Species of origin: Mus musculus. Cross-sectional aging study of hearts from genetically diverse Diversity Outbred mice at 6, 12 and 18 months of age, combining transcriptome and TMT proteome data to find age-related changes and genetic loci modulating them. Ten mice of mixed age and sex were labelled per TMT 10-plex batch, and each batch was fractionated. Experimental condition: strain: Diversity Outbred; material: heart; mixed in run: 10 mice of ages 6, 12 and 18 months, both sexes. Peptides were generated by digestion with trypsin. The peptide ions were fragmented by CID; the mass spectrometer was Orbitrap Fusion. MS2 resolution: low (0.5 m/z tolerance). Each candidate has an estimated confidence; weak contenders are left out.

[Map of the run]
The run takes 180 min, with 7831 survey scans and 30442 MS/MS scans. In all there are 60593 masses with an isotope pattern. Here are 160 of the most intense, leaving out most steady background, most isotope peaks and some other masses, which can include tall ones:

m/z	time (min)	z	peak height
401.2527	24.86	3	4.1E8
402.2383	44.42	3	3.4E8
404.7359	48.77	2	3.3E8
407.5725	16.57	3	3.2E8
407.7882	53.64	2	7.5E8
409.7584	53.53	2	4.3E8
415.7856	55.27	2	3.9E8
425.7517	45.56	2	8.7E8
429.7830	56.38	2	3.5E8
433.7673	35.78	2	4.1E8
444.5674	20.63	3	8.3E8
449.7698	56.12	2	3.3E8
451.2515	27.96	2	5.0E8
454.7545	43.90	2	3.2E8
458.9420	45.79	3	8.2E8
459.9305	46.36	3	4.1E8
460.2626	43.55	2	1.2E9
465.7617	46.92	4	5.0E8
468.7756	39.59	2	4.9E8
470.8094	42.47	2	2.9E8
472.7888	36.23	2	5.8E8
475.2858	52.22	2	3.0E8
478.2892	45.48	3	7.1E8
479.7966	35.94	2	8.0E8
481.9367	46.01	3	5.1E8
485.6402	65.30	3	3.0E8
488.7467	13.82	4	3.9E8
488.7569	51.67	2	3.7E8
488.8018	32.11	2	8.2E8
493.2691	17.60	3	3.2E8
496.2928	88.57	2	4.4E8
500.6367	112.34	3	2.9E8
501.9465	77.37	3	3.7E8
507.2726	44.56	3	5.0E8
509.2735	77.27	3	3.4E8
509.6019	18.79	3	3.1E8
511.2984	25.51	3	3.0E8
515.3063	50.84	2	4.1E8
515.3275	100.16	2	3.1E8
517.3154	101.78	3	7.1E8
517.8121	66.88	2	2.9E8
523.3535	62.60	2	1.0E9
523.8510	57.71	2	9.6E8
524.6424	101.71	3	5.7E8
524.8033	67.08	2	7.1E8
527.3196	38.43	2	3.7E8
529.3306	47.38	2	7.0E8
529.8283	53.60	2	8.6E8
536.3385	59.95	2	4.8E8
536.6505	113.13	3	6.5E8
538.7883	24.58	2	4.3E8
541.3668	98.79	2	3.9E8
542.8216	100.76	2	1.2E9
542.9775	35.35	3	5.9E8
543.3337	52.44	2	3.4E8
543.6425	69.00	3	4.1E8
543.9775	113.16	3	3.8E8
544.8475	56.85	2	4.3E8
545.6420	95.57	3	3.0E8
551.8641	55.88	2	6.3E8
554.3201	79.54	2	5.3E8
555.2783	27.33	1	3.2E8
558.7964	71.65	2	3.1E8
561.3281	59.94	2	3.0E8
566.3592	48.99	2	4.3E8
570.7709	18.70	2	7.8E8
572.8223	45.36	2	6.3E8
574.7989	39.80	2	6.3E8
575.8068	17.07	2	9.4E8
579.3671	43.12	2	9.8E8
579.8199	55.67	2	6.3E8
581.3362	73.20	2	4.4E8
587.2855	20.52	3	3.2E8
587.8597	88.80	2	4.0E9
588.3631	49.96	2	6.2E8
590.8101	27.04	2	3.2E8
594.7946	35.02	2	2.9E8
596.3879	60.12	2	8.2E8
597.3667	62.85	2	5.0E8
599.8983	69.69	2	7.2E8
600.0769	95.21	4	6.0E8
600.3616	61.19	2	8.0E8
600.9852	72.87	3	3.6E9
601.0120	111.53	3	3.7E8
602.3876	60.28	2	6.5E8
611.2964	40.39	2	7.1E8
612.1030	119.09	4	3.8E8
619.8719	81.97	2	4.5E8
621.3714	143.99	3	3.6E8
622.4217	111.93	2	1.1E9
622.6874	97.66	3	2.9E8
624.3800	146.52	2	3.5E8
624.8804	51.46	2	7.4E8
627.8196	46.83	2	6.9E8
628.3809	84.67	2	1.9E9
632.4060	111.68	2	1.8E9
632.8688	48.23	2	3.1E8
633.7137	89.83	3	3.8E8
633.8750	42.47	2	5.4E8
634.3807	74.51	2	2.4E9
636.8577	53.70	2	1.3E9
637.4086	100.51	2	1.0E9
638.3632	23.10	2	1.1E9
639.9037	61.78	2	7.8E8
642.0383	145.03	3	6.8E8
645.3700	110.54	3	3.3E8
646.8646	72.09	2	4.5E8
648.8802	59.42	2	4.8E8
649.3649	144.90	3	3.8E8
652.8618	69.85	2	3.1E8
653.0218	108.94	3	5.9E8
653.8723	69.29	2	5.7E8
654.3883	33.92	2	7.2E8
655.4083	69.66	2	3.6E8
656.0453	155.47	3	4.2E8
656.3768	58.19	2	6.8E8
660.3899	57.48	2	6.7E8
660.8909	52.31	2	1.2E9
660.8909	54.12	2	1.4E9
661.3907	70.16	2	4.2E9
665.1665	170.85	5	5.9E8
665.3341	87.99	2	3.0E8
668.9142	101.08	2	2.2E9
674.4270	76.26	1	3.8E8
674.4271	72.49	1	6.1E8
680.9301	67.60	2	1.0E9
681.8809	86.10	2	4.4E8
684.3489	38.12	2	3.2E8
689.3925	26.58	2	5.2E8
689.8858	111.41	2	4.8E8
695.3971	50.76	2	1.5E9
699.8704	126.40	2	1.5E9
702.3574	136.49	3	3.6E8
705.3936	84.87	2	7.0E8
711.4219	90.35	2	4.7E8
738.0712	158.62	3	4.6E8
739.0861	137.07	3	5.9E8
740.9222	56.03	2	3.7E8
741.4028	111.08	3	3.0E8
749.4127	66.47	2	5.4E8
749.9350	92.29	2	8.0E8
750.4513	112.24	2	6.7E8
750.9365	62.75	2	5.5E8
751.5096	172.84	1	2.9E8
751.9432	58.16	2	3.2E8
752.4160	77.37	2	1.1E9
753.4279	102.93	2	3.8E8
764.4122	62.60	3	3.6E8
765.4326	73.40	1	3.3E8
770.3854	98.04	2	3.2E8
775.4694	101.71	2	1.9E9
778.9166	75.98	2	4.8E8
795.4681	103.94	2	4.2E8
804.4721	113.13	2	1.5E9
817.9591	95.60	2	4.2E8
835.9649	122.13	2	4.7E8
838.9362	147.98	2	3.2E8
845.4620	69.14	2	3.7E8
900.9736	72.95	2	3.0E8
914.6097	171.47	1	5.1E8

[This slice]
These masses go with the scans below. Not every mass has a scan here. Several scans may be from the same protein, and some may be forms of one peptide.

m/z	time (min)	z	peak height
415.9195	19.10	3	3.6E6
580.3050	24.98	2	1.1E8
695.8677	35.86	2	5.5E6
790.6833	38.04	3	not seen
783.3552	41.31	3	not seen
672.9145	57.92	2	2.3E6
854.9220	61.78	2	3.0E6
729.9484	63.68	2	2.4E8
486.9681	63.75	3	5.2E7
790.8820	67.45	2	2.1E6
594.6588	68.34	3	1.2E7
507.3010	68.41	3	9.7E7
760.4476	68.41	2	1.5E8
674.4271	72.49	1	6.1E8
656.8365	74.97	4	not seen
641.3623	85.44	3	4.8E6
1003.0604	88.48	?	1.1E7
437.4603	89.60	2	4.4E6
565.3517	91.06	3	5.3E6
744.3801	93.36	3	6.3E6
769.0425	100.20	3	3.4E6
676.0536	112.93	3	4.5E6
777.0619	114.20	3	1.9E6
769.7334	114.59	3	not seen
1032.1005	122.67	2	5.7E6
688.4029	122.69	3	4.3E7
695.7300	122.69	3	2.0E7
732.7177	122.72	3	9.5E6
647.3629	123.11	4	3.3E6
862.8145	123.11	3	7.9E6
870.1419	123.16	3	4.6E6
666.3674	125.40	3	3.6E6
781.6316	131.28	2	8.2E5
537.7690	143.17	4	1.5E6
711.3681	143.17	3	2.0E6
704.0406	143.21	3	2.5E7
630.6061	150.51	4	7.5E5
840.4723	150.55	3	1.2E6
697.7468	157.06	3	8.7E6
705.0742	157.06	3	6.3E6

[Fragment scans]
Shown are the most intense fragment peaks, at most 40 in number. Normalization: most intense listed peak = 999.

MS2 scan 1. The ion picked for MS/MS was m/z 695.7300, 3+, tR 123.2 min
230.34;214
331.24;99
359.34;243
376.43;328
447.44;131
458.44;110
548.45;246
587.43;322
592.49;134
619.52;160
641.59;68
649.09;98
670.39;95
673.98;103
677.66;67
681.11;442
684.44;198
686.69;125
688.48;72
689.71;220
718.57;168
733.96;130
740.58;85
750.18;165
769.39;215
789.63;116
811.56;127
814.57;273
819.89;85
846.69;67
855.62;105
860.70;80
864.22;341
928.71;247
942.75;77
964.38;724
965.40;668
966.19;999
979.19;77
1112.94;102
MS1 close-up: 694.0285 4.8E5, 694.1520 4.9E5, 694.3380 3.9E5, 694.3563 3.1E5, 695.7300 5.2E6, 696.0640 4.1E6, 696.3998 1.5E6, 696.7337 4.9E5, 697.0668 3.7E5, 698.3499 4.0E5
Assignments: none
Peptide: unassigned

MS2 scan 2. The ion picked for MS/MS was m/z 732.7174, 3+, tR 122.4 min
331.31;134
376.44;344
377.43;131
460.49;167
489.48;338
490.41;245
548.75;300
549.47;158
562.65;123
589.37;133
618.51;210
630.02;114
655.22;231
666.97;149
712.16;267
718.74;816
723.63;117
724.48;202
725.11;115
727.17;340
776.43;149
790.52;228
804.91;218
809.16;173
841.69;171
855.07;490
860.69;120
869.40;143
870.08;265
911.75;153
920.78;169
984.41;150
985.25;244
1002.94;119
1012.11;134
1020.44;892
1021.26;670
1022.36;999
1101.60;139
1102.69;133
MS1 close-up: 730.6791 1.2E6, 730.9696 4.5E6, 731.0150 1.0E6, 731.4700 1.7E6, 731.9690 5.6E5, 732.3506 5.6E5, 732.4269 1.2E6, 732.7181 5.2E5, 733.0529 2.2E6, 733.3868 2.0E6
Assignments: 376.44 = y1, 489.48 = y2, 911.75 = y6, 548.75 = y8++, 804.91 = y12++, 869.40 = y13++, 331.31 = b1, 460.49 = b2, 589.37 = b3, 1101.60 = b7, 618.51 = a4, 727.17 = p-H2O+++
Peptide: (+229.16)-TEEGYYEAITAVELK(+229.16), carrying a sodium ion in place of a proton (+21.982 Da) at an undetermined site - 0.90
From: Titin (Ttn, A2ASS6)

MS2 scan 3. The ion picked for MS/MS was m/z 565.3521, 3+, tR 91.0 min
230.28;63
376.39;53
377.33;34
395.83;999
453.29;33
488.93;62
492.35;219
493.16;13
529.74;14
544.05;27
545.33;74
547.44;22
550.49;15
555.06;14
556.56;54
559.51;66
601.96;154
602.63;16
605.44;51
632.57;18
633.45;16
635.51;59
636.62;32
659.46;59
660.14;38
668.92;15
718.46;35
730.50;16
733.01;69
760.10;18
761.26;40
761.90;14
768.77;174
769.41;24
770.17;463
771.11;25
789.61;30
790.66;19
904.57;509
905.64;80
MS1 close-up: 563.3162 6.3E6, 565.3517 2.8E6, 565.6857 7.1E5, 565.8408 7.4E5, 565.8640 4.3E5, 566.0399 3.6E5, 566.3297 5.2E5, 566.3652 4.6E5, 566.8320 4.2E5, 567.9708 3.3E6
Assignments: 376.39 = y1, 488.93 = y5++, 545.33 = y6++, 601.96 = y7++, 659.46 = y8++, 377.33 = b1, 492.35 = b2, 605.44 = b3, 718.46 = b4, 789.61 = b5, 904.57 = b6, 493.16 = b2 isotope
Peptide: (+229.16)-FDIIADGK(+229.16)K(+229.16) - 0.99
From: Titin (Ttn, A2ASS6)

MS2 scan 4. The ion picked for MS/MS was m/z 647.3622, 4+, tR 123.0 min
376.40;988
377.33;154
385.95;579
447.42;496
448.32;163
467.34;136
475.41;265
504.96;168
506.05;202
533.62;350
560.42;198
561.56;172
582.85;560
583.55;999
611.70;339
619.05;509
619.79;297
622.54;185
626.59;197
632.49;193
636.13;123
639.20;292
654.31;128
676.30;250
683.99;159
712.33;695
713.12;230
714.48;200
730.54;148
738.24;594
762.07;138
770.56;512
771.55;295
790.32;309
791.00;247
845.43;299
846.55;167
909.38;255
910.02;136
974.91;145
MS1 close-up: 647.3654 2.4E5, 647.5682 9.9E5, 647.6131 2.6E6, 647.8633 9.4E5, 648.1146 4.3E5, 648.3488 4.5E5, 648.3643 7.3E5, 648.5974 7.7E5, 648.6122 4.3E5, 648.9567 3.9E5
Assignments: 376.40 = y1, 447.42 = y2, 560.42 = y3, 770.56 = y5, 385.95 = y5++, 619.05 = y10++, 712.33 = y12++, 790.32 = y14++, 714.48 = b5, 845.43 = b6, 611.70 = b10++, 377.33 = y1 isotope, 448.32 = y2 isotope, 771.55 = y5 isotope, 846.55 = b6 isotope
Peptide: (+229.16)-VAAENMYGVGEPVQAAPIIAK(+229.16) - 0.90
From: Titin (Ttn, A2ASS6)

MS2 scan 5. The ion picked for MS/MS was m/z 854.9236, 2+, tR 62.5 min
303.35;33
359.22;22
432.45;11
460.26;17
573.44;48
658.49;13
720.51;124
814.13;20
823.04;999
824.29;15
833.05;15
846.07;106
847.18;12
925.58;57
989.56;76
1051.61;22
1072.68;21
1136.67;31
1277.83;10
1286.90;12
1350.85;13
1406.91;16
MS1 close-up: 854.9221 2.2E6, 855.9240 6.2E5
Assignments: 303.35 = y2, 658.49 = y5, 989.56 = y8, 1136.67 = y9, 359.22 = b1, 573.44 = b3, 720.51 = b4, 1051.61 = b7, 1277.83 = b9, 1406.91 = b10, 846.07 = p-H2O++
Peptide: (+229.16)-ETLFPSM(+15.99)PEEQR - 0.99
From: Titin (Ttn, A2ASS6)

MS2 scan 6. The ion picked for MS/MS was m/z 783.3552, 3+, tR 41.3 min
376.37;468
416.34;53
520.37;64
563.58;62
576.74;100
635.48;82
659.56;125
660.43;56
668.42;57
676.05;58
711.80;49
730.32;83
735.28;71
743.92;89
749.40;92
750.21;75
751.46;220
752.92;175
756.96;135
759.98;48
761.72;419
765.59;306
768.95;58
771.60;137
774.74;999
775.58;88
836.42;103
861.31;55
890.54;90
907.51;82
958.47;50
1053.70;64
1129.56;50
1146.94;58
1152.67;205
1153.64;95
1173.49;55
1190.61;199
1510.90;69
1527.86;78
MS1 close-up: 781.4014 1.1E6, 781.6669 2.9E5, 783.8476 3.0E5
Assignments: 376.37 = y1, 520.37 = y3, 635.48 = y4, 749.40 = y5, 836.42 = y6, 907.51 = y7, 730.32 = y11++, 761.72 = b5, 890.54 = b6, 1053.70 = b7, 1152.67 = b8, 576.74 = b8++, 756.96 = b11++, 958.47 = b15++, 416.34 = y2-NH3, 1153.64 = b8 isotope
Peptide: (+229.16)-TEDEGEYVC(+57.02)EASNDSGK(+229.16) - 0.99
From: Titin (Ttn, A2ASS6)

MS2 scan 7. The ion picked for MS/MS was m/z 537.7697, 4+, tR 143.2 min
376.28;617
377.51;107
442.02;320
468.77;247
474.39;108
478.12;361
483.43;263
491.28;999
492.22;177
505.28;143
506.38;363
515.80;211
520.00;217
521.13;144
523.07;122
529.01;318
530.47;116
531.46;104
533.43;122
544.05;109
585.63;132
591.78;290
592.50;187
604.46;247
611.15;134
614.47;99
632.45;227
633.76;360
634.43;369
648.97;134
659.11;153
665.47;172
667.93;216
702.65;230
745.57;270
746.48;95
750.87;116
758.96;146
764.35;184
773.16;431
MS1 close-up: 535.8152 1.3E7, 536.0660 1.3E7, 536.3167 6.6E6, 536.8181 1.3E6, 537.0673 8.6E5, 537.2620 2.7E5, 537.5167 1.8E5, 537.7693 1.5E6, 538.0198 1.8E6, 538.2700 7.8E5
Assignments: 376.28 = y4, 491.28 = y5, 633.76 = y11++, 702.65 = y12++, 758.96 = y13++, 506.38 = y13+++, 632.45 = b4, 745.57 = b5, 442.02 = b6++, 667.93 = b9++, 773.16 = b11++, 604.46 = y6 or a4, 492.22 = y5 isotope, 746.48 = b5 isotope
Peptide: (+229.16)-DSVTLHWDLPLIDGGSR, carrying a calcium ion in place of two protons (+37.947 Da) at an undetermined site - 0.90
From: Titin (Ttn, A2ASS6)

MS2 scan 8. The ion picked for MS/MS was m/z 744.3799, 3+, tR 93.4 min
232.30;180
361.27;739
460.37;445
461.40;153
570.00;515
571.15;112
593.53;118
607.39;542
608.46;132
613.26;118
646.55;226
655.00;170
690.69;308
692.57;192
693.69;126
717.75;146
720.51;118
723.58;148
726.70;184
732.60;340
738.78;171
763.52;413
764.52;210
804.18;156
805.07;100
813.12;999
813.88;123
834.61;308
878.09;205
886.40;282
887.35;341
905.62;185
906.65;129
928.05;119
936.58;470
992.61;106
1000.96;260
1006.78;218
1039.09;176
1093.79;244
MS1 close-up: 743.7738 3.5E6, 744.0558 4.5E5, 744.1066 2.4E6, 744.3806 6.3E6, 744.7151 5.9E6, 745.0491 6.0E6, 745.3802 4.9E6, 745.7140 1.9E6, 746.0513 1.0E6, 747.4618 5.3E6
Assignments: 232.30 = y2, 361.27 = y3, 460.37 = y4, 607.39 = y5, 720.51 = y6, 834.61 = y7, 905.62 = y8, 1006.78 = y9, 1093.79 = y10, 593.53 = b3, 692.57 = b4, 763.52 = b5, 570.00 = b9++, 813.12 = b14++, 1000.96 = b17++, 655.00 = b11-H2O++, 690.69 = b12-H2O++, 804.18 = b14-H2O++, 738.78 = p-H2O+++, 461.40 = y4 isotope, 608.46 = y5 isotope, 764.52 = b5 isotope, 906.65 = y8 isotope
Peptide: (+229.16)-YTVVAGGNM(+15.99)STANLFVEGR - 0.99
From: Titin (Ttn, A2ASS6)

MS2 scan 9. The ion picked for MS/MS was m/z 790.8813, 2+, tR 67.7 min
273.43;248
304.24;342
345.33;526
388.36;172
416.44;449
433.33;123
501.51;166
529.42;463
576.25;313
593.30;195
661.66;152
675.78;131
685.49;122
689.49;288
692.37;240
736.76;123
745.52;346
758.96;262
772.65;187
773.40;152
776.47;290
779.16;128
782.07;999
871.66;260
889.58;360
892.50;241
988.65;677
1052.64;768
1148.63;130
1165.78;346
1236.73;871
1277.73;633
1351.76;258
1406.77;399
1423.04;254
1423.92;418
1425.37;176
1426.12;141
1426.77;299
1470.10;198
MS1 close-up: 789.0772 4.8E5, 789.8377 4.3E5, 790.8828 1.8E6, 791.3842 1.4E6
Assignments: 304.24 = y2, 433.33 = y3, 593.30 = y4, 692.37 = y5, 892.50 = y7, 1052.64 = y8, 1165.78 = y9, 1236.73 = y10, 345.33 = b1, 416.44 = b2, 529.42 = b3, 689.49 = b4, 776.47 = b5, 889.58 = b6, 988.65 = b7, 1148.63 = b8, 1277.73 = b9, 1406.77 = b10, 871.66 = b6-H2O, 388.36 = a2, 501.51 = a3, 782.07 = p-H2O++
Peptide: (+229.16)-DALC(+57.02)SIVC(+57.02)EER - 0.99
From: Titin (Ttn, A2ASS6)

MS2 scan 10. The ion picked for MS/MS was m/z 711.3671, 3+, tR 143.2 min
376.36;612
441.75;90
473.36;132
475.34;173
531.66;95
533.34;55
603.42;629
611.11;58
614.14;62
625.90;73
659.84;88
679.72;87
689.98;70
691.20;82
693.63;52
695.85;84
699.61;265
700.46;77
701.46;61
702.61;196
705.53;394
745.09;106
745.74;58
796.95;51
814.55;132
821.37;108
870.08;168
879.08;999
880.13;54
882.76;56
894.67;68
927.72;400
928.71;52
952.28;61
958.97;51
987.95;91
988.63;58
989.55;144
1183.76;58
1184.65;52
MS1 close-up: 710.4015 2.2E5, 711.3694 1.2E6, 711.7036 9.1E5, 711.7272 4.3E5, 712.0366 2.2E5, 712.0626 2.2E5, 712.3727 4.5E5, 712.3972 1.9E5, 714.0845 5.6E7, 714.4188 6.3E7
Relative to scan 7, the neutral mass is about 15.97 Da lighter. Shared peaks include scan 7's b5, b6++ and y4. Moved by the same mass, divided by the ion's charge: scan 7's b9++ to 659.84, y11++ to 625.90.
Assignments: 376.36 = y4, 814.55 = y8, 927.72 = y9, 625.90 = y11++, 894.67 = y16++, 531.66 = b3, 745.74 = b5, 882.76 = b6, 441.75 = b6++, 603.42 = b8++, 659.84 = b9++, 821.37 = b12++, 879.08 = b13++, 473.36 = y5-H2O, 870.08 = b13-H2O++, 699.61 = b10-H2O++ or y7-H2O, 705.53 = p-H2O+++, 928.71 = y9 isotope
Peptide: (+229.16)-DSVTLHWDLPLIDGGSR and a sodium ion in place of a proton (+21.982 Da), position not fixed by the fragments - 0.90
From: Titin (Ttn, A2ASS6)

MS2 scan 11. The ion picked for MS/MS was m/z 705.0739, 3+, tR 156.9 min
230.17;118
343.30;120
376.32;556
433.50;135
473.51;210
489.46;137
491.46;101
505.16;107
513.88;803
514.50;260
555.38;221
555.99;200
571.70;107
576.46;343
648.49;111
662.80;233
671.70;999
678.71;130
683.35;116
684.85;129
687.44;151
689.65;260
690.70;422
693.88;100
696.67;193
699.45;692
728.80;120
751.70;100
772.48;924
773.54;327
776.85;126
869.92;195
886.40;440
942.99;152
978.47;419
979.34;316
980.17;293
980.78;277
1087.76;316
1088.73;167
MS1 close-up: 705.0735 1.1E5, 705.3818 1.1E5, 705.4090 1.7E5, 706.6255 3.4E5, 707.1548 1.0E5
Assignments: none
Peptide: unidentified

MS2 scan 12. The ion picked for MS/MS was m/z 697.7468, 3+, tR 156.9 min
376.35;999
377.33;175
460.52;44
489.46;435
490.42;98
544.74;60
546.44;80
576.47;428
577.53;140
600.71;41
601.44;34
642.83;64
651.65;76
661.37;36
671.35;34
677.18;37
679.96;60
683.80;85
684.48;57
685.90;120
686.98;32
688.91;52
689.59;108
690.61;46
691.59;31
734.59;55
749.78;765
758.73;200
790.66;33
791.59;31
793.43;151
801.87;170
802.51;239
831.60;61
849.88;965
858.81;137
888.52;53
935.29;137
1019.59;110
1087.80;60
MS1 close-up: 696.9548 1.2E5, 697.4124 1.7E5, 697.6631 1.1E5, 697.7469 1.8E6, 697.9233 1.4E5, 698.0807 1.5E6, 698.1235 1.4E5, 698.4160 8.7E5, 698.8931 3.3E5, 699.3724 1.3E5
Assignments: 376.35 = y1, 489.46 = y2, 576.47 = y3, 689.59 = y4, 790.66 = y5, 1087.80 = b8, 758.73 = b12++, 801.87 = b13++, 858.81 = b14++, 749.78 = b12-H2O++, 849.88 = b14-H2O++, 831.60 = a6, 377.33 = y1 isotope, 490.42 = y2 isotope, 577.53 = y3 isotope, 690.61 = y4 isotope
Peptide: (+229.16)-INVTDSLDLTTLSIK(+229.16) - 0.90
From: Titin (Ttn, A2ASS6)

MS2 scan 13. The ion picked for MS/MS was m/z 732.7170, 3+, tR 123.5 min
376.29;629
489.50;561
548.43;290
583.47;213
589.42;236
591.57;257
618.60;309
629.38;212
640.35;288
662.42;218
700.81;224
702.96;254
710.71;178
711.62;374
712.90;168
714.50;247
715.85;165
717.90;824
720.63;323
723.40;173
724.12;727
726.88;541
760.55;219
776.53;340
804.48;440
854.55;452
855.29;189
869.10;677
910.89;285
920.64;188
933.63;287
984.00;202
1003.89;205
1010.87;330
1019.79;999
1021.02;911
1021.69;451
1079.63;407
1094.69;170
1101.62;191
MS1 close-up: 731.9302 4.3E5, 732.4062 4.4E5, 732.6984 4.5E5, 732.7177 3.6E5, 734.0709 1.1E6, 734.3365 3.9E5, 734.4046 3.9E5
Same precursor as scan 2. Recurring here: that scan's b3, b7, y1, y2, y8++, y12++ and y13++.
Assignments: 376.29 = y1, 489.50 = y2, 640.35 = y3, 548.43 = y8++, 804.48 = y12++, 869.10 = y13++, 933.63 = y14++, 589.42 = b3, 1101.62 = b7, 854.55 = b13++, 910.89 = b14++, 720.63 = b11-H2O++, 726.88 = p-H2O+++
Peptide: (+229.16)-TEEGYYEAITAVELK(+229.16) plus a sodium ion in place of a proton (+21.982 Da), site not determined - 0.90
From: Titin (Ttn, A2ASS6)

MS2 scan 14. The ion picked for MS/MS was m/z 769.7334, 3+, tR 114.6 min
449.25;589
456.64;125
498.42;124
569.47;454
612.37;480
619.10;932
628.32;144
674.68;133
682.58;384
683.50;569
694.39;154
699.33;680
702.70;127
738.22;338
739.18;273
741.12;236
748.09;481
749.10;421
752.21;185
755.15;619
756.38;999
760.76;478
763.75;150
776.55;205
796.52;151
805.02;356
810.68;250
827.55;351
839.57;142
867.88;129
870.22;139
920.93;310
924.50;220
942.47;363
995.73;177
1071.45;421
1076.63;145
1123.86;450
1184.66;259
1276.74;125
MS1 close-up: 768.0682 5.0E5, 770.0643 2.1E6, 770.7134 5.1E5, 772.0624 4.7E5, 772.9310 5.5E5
Assignments: 449.25 = y3, 612.37 = y4, 699.33 = y5, 756.38 = y6, 827.55 = y7, 942.47 = y8, 1071.45 = y9, 1184.66 = y10, 870.22 = y15++, 569.47 = b3, 682.58 = b4, 810.68 = b5, 995.73 = b7, 498.42 = b7++, 1123.86 = b8, 619.10 = b9++, 683.50 = b10++, 741.12 = b11++, 776.55 = b12++, 805.02 = b13++, 674.68 = b10-H2O++, 839.57 = b14-H2O++, 924.50 = y8-H2O or b6
Peptide: (+229.16)-ILIIQNAQLEDAGSYNC(+57.02)R - 0.99
From: Titin (Ttn, A2ASS6)

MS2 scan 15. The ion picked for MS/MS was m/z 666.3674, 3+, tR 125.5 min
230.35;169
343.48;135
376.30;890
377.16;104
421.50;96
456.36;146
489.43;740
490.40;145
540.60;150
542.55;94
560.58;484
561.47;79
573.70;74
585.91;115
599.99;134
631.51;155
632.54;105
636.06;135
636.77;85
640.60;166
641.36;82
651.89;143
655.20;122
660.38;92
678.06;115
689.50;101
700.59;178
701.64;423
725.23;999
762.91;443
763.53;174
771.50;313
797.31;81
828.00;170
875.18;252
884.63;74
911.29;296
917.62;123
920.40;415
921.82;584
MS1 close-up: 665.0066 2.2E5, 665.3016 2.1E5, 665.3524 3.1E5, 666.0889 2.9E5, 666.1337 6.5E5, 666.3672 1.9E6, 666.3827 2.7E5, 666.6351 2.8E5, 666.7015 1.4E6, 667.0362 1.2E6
Assignments: none
Peptide: no confident match

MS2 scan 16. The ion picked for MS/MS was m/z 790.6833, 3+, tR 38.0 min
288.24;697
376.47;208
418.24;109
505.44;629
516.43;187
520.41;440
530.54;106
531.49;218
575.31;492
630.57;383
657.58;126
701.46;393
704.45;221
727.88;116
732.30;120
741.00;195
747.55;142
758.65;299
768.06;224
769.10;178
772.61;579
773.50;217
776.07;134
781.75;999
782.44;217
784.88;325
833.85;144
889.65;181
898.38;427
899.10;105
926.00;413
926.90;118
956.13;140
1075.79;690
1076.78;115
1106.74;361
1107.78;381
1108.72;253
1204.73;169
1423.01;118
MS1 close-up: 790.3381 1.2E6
Assignments: 376.47 = y1, 520.41 = y3, 741.00 = y11++, 833.85 = y13++, 898.38 = y14++, 956.13 = y15++, 575.31 = b3, 288.24 = b3++, 704.45 = b4, 768.06 = b11++, 926.00 = b14++, 889.65 = y14-H2O++ or y7-H2O, 784.88 = p-H2O+++
Peptide: (+229.16)-TEDEGEYVC(+57.02)EASNDSGK(+229.16) and a sodium ion in place of a proton (+21.982 Da), position not fixed by the fragments - 0.40
From: Titin (Ttn, A2ASS6), if the peptide is right

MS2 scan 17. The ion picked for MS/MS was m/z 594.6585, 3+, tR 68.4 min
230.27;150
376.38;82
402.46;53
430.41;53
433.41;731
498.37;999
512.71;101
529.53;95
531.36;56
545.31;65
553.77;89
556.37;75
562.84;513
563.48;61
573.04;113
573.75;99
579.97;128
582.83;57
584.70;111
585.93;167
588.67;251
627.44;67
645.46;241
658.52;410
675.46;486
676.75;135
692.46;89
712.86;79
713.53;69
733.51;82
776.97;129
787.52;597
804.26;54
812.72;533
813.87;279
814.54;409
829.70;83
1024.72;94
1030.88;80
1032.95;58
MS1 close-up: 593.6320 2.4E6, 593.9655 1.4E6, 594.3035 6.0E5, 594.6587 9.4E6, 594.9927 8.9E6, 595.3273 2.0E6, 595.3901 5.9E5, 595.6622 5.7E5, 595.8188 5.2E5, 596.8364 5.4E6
Assignments: none
Peptide: none found

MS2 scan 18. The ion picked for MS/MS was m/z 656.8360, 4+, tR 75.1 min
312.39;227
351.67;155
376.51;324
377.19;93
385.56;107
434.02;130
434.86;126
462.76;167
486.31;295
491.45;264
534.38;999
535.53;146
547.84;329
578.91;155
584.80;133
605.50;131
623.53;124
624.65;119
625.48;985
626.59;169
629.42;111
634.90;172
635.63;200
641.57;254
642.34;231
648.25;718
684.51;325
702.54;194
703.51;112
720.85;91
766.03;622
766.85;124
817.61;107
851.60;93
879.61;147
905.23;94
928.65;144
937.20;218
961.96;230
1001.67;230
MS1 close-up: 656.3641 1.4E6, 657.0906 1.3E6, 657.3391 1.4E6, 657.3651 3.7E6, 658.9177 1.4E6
Assignments: 376.51 = y1, 534.38 = y3, 605.50 = y4, 702.54 = y5, 684.51 = y11++, 766.03 = y12++, 879.61 = y15++, 937.20 = y16++, 486.31 = b3, 623.53 = b4, 312.39 = b4++, 462.76 = b7++, 491.45 = b8++, 547.84 = b9++, 629.42 = b10++, 905.23 = b15++, 961.96 = b16++, 1001.67 = y17++ or b17-H2O++, 535.53 = y3 isotope, 703.51 = y5 isotope
Peptide: (+229.16)-NAAHEDGGIYSLTVENPAGTK(+229.16) with a sodium ion in place of a proton (+21.982 Da) (unlocalised) - 0.90
From: Titin (Ttn, A2ASS6)

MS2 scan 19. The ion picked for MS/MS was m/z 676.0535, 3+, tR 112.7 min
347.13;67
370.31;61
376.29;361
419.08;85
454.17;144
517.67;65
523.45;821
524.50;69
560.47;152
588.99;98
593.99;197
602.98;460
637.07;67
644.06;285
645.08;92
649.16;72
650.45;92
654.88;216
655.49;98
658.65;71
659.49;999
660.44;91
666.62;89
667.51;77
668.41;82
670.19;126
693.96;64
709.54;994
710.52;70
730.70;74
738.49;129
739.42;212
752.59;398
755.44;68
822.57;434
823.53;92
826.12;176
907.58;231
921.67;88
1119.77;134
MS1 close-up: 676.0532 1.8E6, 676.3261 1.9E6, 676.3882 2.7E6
Assignments: 376.29 = y1, 523.45 = y2, 709.54 = y3, 822.57 = y4, 921.67 = y5, 1119.77 = y7, 560.47 = y7++, 739.42 = b5, 370.31 = b5++, 419.08 = b6++, 907.58 = b7, 454.17 = b7++, 602.98 = b10++, 659.49 = b11++, 752.59 = b12++, 826.12 = b13++, 593.99 = b10-H2O++, 650.45 = b11-H2O++, 670.19 = p-H2O+++, 524.50 = y2 isotope, 710.52 = y3 isotope, 823.53 = y4 isotope
Peptide: (+229.16)-SVHGEPAPTVLWFK(+229.16) - 0.99
From: Titin (Ttn, A2ASS6)

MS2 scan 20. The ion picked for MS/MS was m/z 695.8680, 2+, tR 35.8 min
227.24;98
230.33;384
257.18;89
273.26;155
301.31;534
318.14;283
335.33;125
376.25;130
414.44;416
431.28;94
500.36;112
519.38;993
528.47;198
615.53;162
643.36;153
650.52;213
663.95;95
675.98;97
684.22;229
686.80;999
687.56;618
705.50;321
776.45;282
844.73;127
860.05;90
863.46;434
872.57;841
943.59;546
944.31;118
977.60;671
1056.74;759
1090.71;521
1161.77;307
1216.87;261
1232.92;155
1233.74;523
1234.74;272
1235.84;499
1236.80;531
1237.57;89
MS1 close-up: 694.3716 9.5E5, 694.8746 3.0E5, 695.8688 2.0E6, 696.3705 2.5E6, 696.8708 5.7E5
Assignments: 335.33 = y2, 519.38 = y4, 705.50 = y6, 776.45 = y7, 863.46 = y8, 977.60 = y9, 1090.71 = y10, 301.31 = b1, 414.44 = b2, 528.47 = b3, 615.53 = b4, 872.57 = b7, 943.59 = b8, 1056.74 = b9, 1216.87 = b10, 431.28 = y3-NH3, 273.26 = a1, 500.36 = a3, 686.80 = p-H2O++
Peptide: (+229.16)-ALNSAGEAIC(+57.02)R - 0.99
From: a variant or close relative of Titin (Ttn, A2ASS6)

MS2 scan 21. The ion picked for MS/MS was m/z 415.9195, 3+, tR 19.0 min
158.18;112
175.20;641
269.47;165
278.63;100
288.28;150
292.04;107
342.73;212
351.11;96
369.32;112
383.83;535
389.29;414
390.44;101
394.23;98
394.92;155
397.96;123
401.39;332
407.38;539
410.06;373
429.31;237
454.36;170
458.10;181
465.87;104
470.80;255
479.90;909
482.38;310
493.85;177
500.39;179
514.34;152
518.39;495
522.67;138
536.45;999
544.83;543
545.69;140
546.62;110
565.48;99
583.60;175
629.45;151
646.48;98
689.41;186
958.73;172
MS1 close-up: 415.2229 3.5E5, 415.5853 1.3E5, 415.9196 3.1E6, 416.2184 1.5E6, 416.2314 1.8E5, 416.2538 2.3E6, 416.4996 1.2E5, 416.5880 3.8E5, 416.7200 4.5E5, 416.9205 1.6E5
Assignments: 175.20 = y1, 288.28 = y2, 389.29 = y3, 518.39 = y4, 646.48 = y5, 429.31 = b5++, 958.73 = b6, 479.90 = b6++, 536.45 = b7++, 158.18 = y1-NH3, 482.38 = b2-NH3, 470.80 = b6-H2O++, 410.06 = p-H2O+++, 390.44 = y3 isotope
Peptide: (+229.16)-RITQETIR - 0.99
From: Titin (Ttn, A2ASS6)

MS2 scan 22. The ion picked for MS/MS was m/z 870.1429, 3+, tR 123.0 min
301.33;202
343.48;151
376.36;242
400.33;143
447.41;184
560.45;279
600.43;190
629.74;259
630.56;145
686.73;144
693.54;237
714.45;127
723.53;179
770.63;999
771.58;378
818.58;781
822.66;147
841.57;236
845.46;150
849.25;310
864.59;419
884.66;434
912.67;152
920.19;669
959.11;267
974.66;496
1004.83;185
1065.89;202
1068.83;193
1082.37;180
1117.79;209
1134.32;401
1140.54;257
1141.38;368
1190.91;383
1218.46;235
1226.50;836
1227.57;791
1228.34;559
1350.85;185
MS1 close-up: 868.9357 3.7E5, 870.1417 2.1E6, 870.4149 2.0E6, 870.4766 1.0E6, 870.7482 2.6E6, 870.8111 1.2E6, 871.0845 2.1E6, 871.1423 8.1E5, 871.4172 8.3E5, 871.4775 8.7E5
Assignments: none
Peptide: unidentified

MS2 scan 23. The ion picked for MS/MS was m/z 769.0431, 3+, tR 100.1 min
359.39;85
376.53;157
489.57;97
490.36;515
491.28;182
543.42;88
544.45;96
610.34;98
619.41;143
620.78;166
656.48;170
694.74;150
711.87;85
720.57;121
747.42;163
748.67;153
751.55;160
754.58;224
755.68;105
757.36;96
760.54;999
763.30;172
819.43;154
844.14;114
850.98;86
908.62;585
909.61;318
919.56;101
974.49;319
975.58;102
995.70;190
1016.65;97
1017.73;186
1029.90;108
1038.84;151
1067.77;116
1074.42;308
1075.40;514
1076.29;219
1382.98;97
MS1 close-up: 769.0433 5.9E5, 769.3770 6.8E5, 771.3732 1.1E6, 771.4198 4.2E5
Assignments: 376.53 = y1, 490.36 = y3, 919.56 = y6, 1016.65 = y7, 544.45 = y8++, 694.74 = y10++, 844.14 = y13++, 619.41 = b3, 720.57 = b4, 819.43 = b5, 850.98 = b12++, 908.62 = b13++, 751.55 = y5-NH3, 760.54 = b11-H2O++, 359.39 = b1 or y1-NH3, 763.30 = p-H2O+++, 491.28 = y3 isotope
Peptide: (+229.16)-EEMTVVWNAPEYDGGK(+229.16) plus a sodium ion in place of a proton (+21.982 Da), site not determined - 0.90
From: Titin (Ttn, A2ASS6)

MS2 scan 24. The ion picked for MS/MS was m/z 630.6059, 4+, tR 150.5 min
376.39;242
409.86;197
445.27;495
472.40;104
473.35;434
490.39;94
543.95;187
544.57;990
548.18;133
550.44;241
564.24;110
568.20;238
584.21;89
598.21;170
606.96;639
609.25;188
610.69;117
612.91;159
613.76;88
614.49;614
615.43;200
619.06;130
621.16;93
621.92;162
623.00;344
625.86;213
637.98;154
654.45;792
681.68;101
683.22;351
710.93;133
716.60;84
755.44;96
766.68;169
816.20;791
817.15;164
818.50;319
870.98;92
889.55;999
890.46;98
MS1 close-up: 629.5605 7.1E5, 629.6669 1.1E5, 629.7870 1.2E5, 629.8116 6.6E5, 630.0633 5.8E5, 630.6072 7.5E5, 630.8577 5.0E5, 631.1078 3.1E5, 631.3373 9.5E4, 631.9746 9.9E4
Assignments: 376.39 = y1, 473.35 = y2, 654.45 = y9++, 710.93 = y10++, 818.50 = b6, 550.44 = b9++, 606.96 = b10++, 766.68 = b13++, 445.27 = y5++ or b7++, 544.57 = y12+++ or y7++, 816.20 = y12++ or b14++, 889.55 = y5 or b7
Peptide: (+229.16)-PVYDGGAPIIGYVVEMRPK(+229.16) - 0.99
From: Titin (Ttn, A2ASS6)

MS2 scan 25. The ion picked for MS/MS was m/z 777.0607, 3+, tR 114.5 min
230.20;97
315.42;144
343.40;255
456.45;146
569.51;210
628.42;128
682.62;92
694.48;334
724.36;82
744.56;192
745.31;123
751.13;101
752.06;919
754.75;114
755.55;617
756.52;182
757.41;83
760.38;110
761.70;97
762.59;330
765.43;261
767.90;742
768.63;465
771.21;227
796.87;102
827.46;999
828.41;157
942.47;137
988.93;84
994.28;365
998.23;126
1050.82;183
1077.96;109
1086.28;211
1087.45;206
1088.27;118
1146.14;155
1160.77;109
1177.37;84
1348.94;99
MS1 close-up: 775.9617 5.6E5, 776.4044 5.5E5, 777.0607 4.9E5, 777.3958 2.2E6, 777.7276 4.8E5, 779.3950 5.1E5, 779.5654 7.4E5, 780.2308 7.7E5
Assignments: 827.46 = y7, 942.47 = y8, 760.38 = y13++, 994.28 = y17++, 343.40 = b1, 456.45 = b2, 569.51 = b3, 682.62 = b4, 694.48 = b10++, 752.06 = b11++, 998.23 = b16++, 1077.96 = b17++, 315.42 = a1, 771.21 = p-H2O+++, 828.41 = y7 isotope
Peptide: (+229.16)-ILIIQNAQLEDAGSYNC(+57.02)R + a sodium ion in place of a proton (+21.982 Da) (site open) - 0.40
From: Titin (Ttn, A2ASS6), if the peptide is right

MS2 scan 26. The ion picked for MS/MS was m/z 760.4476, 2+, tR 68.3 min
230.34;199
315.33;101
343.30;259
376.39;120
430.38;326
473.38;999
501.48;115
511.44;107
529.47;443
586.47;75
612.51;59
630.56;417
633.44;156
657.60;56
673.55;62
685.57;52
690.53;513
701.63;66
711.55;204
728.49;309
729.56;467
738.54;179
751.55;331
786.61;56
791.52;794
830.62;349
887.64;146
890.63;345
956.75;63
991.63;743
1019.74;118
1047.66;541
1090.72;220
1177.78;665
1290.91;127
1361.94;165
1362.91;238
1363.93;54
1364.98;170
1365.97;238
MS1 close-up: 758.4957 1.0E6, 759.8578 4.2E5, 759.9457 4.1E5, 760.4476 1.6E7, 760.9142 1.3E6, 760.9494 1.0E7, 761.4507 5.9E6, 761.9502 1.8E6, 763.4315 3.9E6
Assignments: 376.39 = y1, 473.38 = y2, 633.44 = y3, 690.53 = y4, 791.52 = y5, 890.63 = y6, 991.63 = y7, 1090.72 = y8, 1177.78 = y9, 343.30 = b1, 430.38 = b2, 529.47 = b3, 630.56 = b4, 729.56 = b5, 830.62 = b6, 887.64 = b7, 1047.66 = b8, 673.55 = y4-NH3, 511.44 = b3-H2O, 612.51 = b4-H2O, 711.55 = b5-H2O, 315.33 = a1, 501.48 = a3, 701.63 = a5, 1019.74 = a8, 751.55 = p-H2O++
Peptide: (+229.16)-LSVTVTGC(+57.02)PK(+229.16) - 0.99
From: Titin (Ttn, A2ASS6)

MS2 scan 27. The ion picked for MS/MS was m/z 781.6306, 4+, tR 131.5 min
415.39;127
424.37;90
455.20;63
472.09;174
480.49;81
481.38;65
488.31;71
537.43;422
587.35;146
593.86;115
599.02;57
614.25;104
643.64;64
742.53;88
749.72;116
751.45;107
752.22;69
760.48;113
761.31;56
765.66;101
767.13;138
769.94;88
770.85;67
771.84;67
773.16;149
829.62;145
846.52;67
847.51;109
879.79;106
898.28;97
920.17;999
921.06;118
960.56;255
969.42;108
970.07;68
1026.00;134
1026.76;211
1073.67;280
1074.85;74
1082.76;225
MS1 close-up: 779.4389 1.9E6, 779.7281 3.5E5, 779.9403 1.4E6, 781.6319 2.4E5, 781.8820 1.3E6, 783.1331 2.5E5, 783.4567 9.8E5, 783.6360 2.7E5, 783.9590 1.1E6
Assignments: 488.31 = y4, 587.35 = y5, 920.17 = y17++, 969.42 = y18++, 1026.00 = y19++, 1082.76 = y20++, 760.48 = b5, 847.51 = b6, 960.56 = b7, 1073.67 = b8, 537.43 = b8++, 742.53 = b5-H2O, 761.31 = b5 isotope, 1074.85 = b8 isotope
Peptide: (+229.16)-EDGTQSLIIVPASPSDSGEWTVVAQNR, carrying a calcium ion in place of two protons (+37.947 Da) at an undetermined site - 0.40
From: Titin (Ttn, A2ASS6), if the peptide is right

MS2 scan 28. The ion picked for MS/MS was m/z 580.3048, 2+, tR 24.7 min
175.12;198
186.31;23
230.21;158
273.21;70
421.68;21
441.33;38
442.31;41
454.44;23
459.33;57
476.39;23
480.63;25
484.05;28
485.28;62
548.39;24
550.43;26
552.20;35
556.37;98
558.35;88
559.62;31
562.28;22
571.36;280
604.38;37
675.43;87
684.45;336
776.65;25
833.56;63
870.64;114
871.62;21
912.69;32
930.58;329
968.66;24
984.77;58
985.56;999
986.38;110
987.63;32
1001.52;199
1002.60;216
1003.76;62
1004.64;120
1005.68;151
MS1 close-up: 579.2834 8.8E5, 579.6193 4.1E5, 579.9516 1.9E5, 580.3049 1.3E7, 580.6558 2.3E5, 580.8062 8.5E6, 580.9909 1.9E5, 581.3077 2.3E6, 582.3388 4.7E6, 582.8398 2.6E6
Assignments: 175.12 = y1, 476.39 = y3, 604.38 = y4, 675.43 = y5, 833.56 = y7, 485.28 = b3, 556.37 = b4, 684.45 = b5, 870.64 = b6, 985.56 = b7, 273.21 = y2-NH3, 459.33 = y3-NH3, 968.66 = b7-NH3, 571.36 = p-H2O++, 871.62 = b6 isotope, 986.38 = b7 isotope
Peptide: (+229.16)-PGTAQWDR - 0.99
From: Titin (Ttn, A2ASS6)

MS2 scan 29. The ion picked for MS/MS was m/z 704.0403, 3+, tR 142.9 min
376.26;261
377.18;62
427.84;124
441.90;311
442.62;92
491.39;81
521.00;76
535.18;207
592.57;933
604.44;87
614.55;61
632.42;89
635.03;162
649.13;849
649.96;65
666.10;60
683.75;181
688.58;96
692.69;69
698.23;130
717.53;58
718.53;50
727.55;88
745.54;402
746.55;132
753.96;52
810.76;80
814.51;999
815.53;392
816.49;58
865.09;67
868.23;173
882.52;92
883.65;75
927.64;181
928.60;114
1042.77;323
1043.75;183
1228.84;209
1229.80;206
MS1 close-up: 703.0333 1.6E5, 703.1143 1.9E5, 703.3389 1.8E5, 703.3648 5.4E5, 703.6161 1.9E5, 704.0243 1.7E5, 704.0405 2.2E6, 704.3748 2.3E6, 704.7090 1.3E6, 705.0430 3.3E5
Relative to scan 10, this peptide measures about 21.98 Da lighter. Recurring here: that scan's b5, b6, b6++, y4, y8 and y9. Shifted by that mass, divided by the ion's charge: scan 10's b8++ to 592.57, b9++ to 649.13, b12++ to 810.76, b13++ to 868.23.
Assignments: 376.26 = y4, 491.39 = y5, 814.51 = y8, 927.64 = y9, 1042.77 = y10, 1228.84 = y11, 683.75 = y12++, 632.42 = b4, 745.54 = b5, 882.52 = b6, 441.90 = b6++, 535.18 = b7++, 592.57 = b8++, 649.13 = b9++, 753.96 = b11++, 810.76 = b12++, 868.23 = b13++, 614.55 = b4-H2O, 727.55 = b5-H2O, 688.58 = b10-H2O++, 604.44 = y6 or a4, 698.23 = p-H2O+++, 377.18 = y4 isotope, 746.55 = b5 isotope, 815.53 = y8 isotope, 928.60 = y9 isotope, 1043.75 = y10 isotope
Peptide: (+229.16)-DSVTLHWDLPLIDGGSR - 0.99
From: Titin (Ttn, A2ASS6)

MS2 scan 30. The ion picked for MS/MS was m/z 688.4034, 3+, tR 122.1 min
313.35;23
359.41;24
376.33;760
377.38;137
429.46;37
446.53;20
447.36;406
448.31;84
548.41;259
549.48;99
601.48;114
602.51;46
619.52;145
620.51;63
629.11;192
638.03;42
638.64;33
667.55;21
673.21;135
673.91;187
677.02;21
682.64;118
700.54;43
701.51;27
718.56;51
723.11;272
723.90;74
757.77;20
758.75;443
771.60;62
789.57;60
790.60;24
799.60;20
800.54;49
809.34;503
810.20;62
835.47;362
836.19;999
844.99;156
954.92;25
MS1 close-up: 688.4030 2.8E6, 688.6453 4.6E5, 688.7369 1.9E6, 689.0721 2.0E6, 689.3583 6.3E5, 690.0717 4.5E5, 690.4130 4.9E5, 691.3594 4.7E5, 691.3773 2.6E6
Assignments: 376.33 = y1, 447.36 = y2, 548.41 = y3, 619.52 = y4, 718.56 = y5, 673.21 = b11++, 723.11 = b12++, 758.75 = b13++, 809.34 = b14++, 601.48 = y4-H2O, 700.54 = y5-H2O, 835.47 = b15-H2O++, 629.11 = b10-H2O++ or y11-H2O++, 682.64 = p-H2O+++, 377.38 = y1 isotope, 448.31 = y2 isotope, 549.48 = y3 isotope, 620.51 = y4 isotope
Peptide: (+229.16)-EVETTALSTIAVATAK(+229.16) - 0.99
From: Titin (Ttn, A2ASS6)

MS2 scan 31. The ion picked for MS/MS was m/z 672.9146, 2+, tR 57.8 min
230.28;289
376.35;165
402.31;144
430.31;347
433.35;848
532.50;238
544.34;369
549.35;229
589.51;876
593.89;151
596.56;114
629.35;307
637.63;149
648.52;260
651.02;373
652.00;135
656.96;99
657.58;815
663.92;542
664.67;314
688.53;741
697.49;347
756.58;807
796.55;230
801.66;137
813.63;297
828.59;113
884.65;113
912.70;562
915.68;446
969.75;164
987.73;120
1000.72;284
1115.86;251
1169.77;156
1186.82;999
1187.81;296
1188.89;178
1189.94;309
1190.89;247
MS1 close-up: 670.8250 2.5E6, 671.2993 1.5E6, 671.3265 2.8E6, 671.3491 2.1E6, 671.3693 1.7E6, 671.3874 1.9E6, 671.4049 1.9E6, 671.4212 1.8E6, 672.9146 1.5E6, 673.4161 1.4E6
Assignments: 376.35 = y1, 433.35 = y2, 532.50 = y3, 589.51 = y4, 688.53 = y5, 801.66 = y6, 915.68 = y7, 430.31 = b2, 544.34 = b3, 657.58 = b4, 756.58 = b5, 813.63 = b6, 912.70 = b7, 969.75 = b8, 796.55 = b6-NH3, 402.31 = a2, 884.65 = a7, 663.92 = p-H2O++
Peptide: (+229.16)-AENIVGVGK(+229.16) - 0.99
From: Titin (Ttn, A2ASS6)

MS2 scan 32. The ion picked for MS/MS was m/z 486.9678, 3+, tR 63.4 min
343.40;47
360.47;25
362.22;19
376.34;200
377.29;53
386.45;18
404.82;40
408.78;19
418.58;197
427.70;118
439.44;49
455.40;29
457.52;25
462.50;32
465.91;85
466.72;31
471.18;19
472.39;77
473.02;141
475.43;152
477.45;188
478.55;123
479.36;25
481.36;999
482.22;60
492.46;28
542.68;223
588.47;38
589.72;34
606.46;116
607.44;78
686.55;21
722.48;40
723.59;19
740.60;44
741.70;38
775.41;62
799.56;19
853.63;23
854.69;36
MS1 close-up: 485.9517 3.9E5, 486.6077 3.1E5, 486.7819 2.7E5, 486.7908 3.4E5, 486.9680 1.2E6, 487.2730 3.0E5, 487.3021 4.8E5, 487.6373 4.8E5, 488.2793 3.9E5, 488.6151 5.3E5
Assignments: 376.34 = y1, 477.45 = y2, 606.46 = y3, 360.47 = y4++, 386.45 = b2, 740.60 = b6, 853.63 = b7, 427.70 = b7++, 542.68 = b9++, 588.47 = y3-H2O, 418.58 = b7-H2O++, 457.52 = a3, 481.36 = p-H2O+++, 377.29 = y1 isotope
Peptide: (+229.16)-VGVGPTIETK(+229.16) - 0.98
From: Titin (Ttn, A2ASS6)

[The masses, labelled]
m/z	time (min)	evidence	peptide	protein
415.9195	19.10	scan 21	(+229.16)-RITQETIR	Ttn
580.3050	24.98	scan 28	(+229.16)-PGTAQWDR	Ttn
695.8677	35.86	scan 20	(+229.16)-ALNSAGEAIC(+57.02)R	a variant or close relative of Ttn
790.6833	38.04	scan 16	(+229.16)-TEDEGEYVC(+57.02)EASNDSGK(+229.16) and a sodium ion in place of a proton (+21.982 Da), position not fixed by the fragments (only a guess)	Ttn, if the peptide is right
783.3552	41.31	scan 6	(+229.16)-TEDEGEYVC(+57.02)EASNDSGK(+229.16)	Ttn
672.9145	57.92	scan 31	(+229.16)-AENIVGVGK(+229.16)	Ttn
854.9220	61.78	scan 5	(+229.16)-ETLFPSM(+15.99)PEEQR	Ttn
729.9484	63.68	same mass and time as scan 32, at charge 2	(+229.16)-VGVGPTIETK(+229.16)	Ttn
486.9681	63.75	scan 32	(+229.16)-VGVGPTIETK(+229.16)	Ttn
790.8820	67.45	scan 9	(+229.16)-DALC(+57.02)SIVC(+57.02)EER	Ttn
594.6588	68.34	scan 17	unlabelled	-
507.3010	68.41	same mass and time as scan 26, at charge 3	(+229.16)-LSVTVTGC(+57.02)PK(+229.16)	Ttn
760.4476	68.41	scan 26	(+229.16)-LSVTVTGC(+57.02)PK(+229.16)	Ttn
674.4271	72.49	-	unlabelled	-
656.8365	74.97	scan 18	(+229.16)-NAAHEDGGIYSLTVENPAGTK(+229.16) with a sodium ion in place of a proton (+21.982 Da); the site is not settled	Ttn
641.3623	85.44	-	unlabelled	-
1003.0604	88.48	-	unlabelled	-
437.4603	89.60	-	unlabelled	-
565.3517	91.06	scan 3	(+229.16)-FDIIADGK(+229.16)K(+229.16)	Ttn
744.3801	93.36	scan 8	(+229.16)-YTVVAGGNM(+15.99)STANLFVEGR	Ttn
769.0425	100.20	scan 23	(+229.16)-EEMTVVWNAPEYDGGK(+229.16) and a sodium ion in place of a proton (+21.982 Da), position not fixed by the fragments	Ttn
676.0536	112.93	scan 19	(+229.16)-SVHGEPAPTVLWFK(+229.16)	Ttn
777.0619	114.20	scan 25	(+229.16)-ILIIQNAQLEDAGSYNC(+57.02)R + a sodium ion in place of a proton (+21.982 Da) (site open) (only a guess)	Ttn, if the peptide is right
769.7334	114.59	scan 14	(+229.16)-ILIIQNAQLEDAGSYNC(+57.02)R	Ttn
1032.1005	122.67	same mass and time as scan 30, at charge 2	(+229.16)-EVETTALSTIAVATAK(+229.16)	Ttn
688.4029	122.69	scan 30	(+229.16)-EVETTALSTIAVATAK(+229.16)	Ttn
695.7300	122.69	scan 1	unlabelled	-
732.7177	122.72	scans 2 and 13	(+229.16)-TEEGYYEAITAVELK(+229.16) + a sodium ion in place of a proton (+21.982 Da) (site open)	Ttn
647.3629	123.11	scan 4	(+229.16)-VAAENMYGVGEPVQAAPIIAK(+229.16)	Ttn
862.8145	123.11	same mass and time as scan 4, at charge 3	(+229.16)-VAAENMYGVGEPVQAAPIIAK(+229.16)	Ttn
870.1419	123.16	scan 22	unlabelled	-
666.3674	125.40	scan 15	unlabelled	-
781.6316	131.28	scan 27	(+229.16)-EDGTQSLIIVPASPSDSGEWTVVAQNR and a calcium ion in place of two protons (+37.947 Da), position not fixed by the fragments (only a guess)	Ttn, if the peptide is right
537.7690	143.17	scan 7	(+229.16)-DSVTLHWDLPLIDGGSR with a calcium ion in place of two protons (+37.947 Da); the site is not settled	Ttn
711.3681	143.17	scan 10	(+229.16)-DSVTLHWDLPLIDGGSR with a sodium ion in place of a proton (+21.982 Da) (unlocalised)	Ttn
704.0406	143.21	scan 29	(+229.16)-DSVTLHWDLPLIDGGSR	Ttn
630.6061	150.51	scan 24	(+229.16)-PVYDGGAPIIGYVVEMRPK(+229.16)	Ttn
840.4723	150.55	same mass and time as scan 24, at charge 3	(+229.16)-PVYDGGAPIIGYVVEMRPK(+229.16)	Ttn
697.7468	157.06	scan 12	(+229.16)-INVTDSLDLTTLSIK(+229.16)	Ttn
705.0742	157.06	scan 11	unlabelled	-

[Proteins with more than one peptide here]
- Scans 2, 3, 4, 5, 6, 7, 8, 9, 10, 12, 13, 14, 18, 19, 20, 21, 23, 24, 26, 28, 29, 30, 31 and 32: 21 peptides of Titin (Ttn, A2ASS6) or of its close relatives. Scans 16, 25 and 27 may belong here too.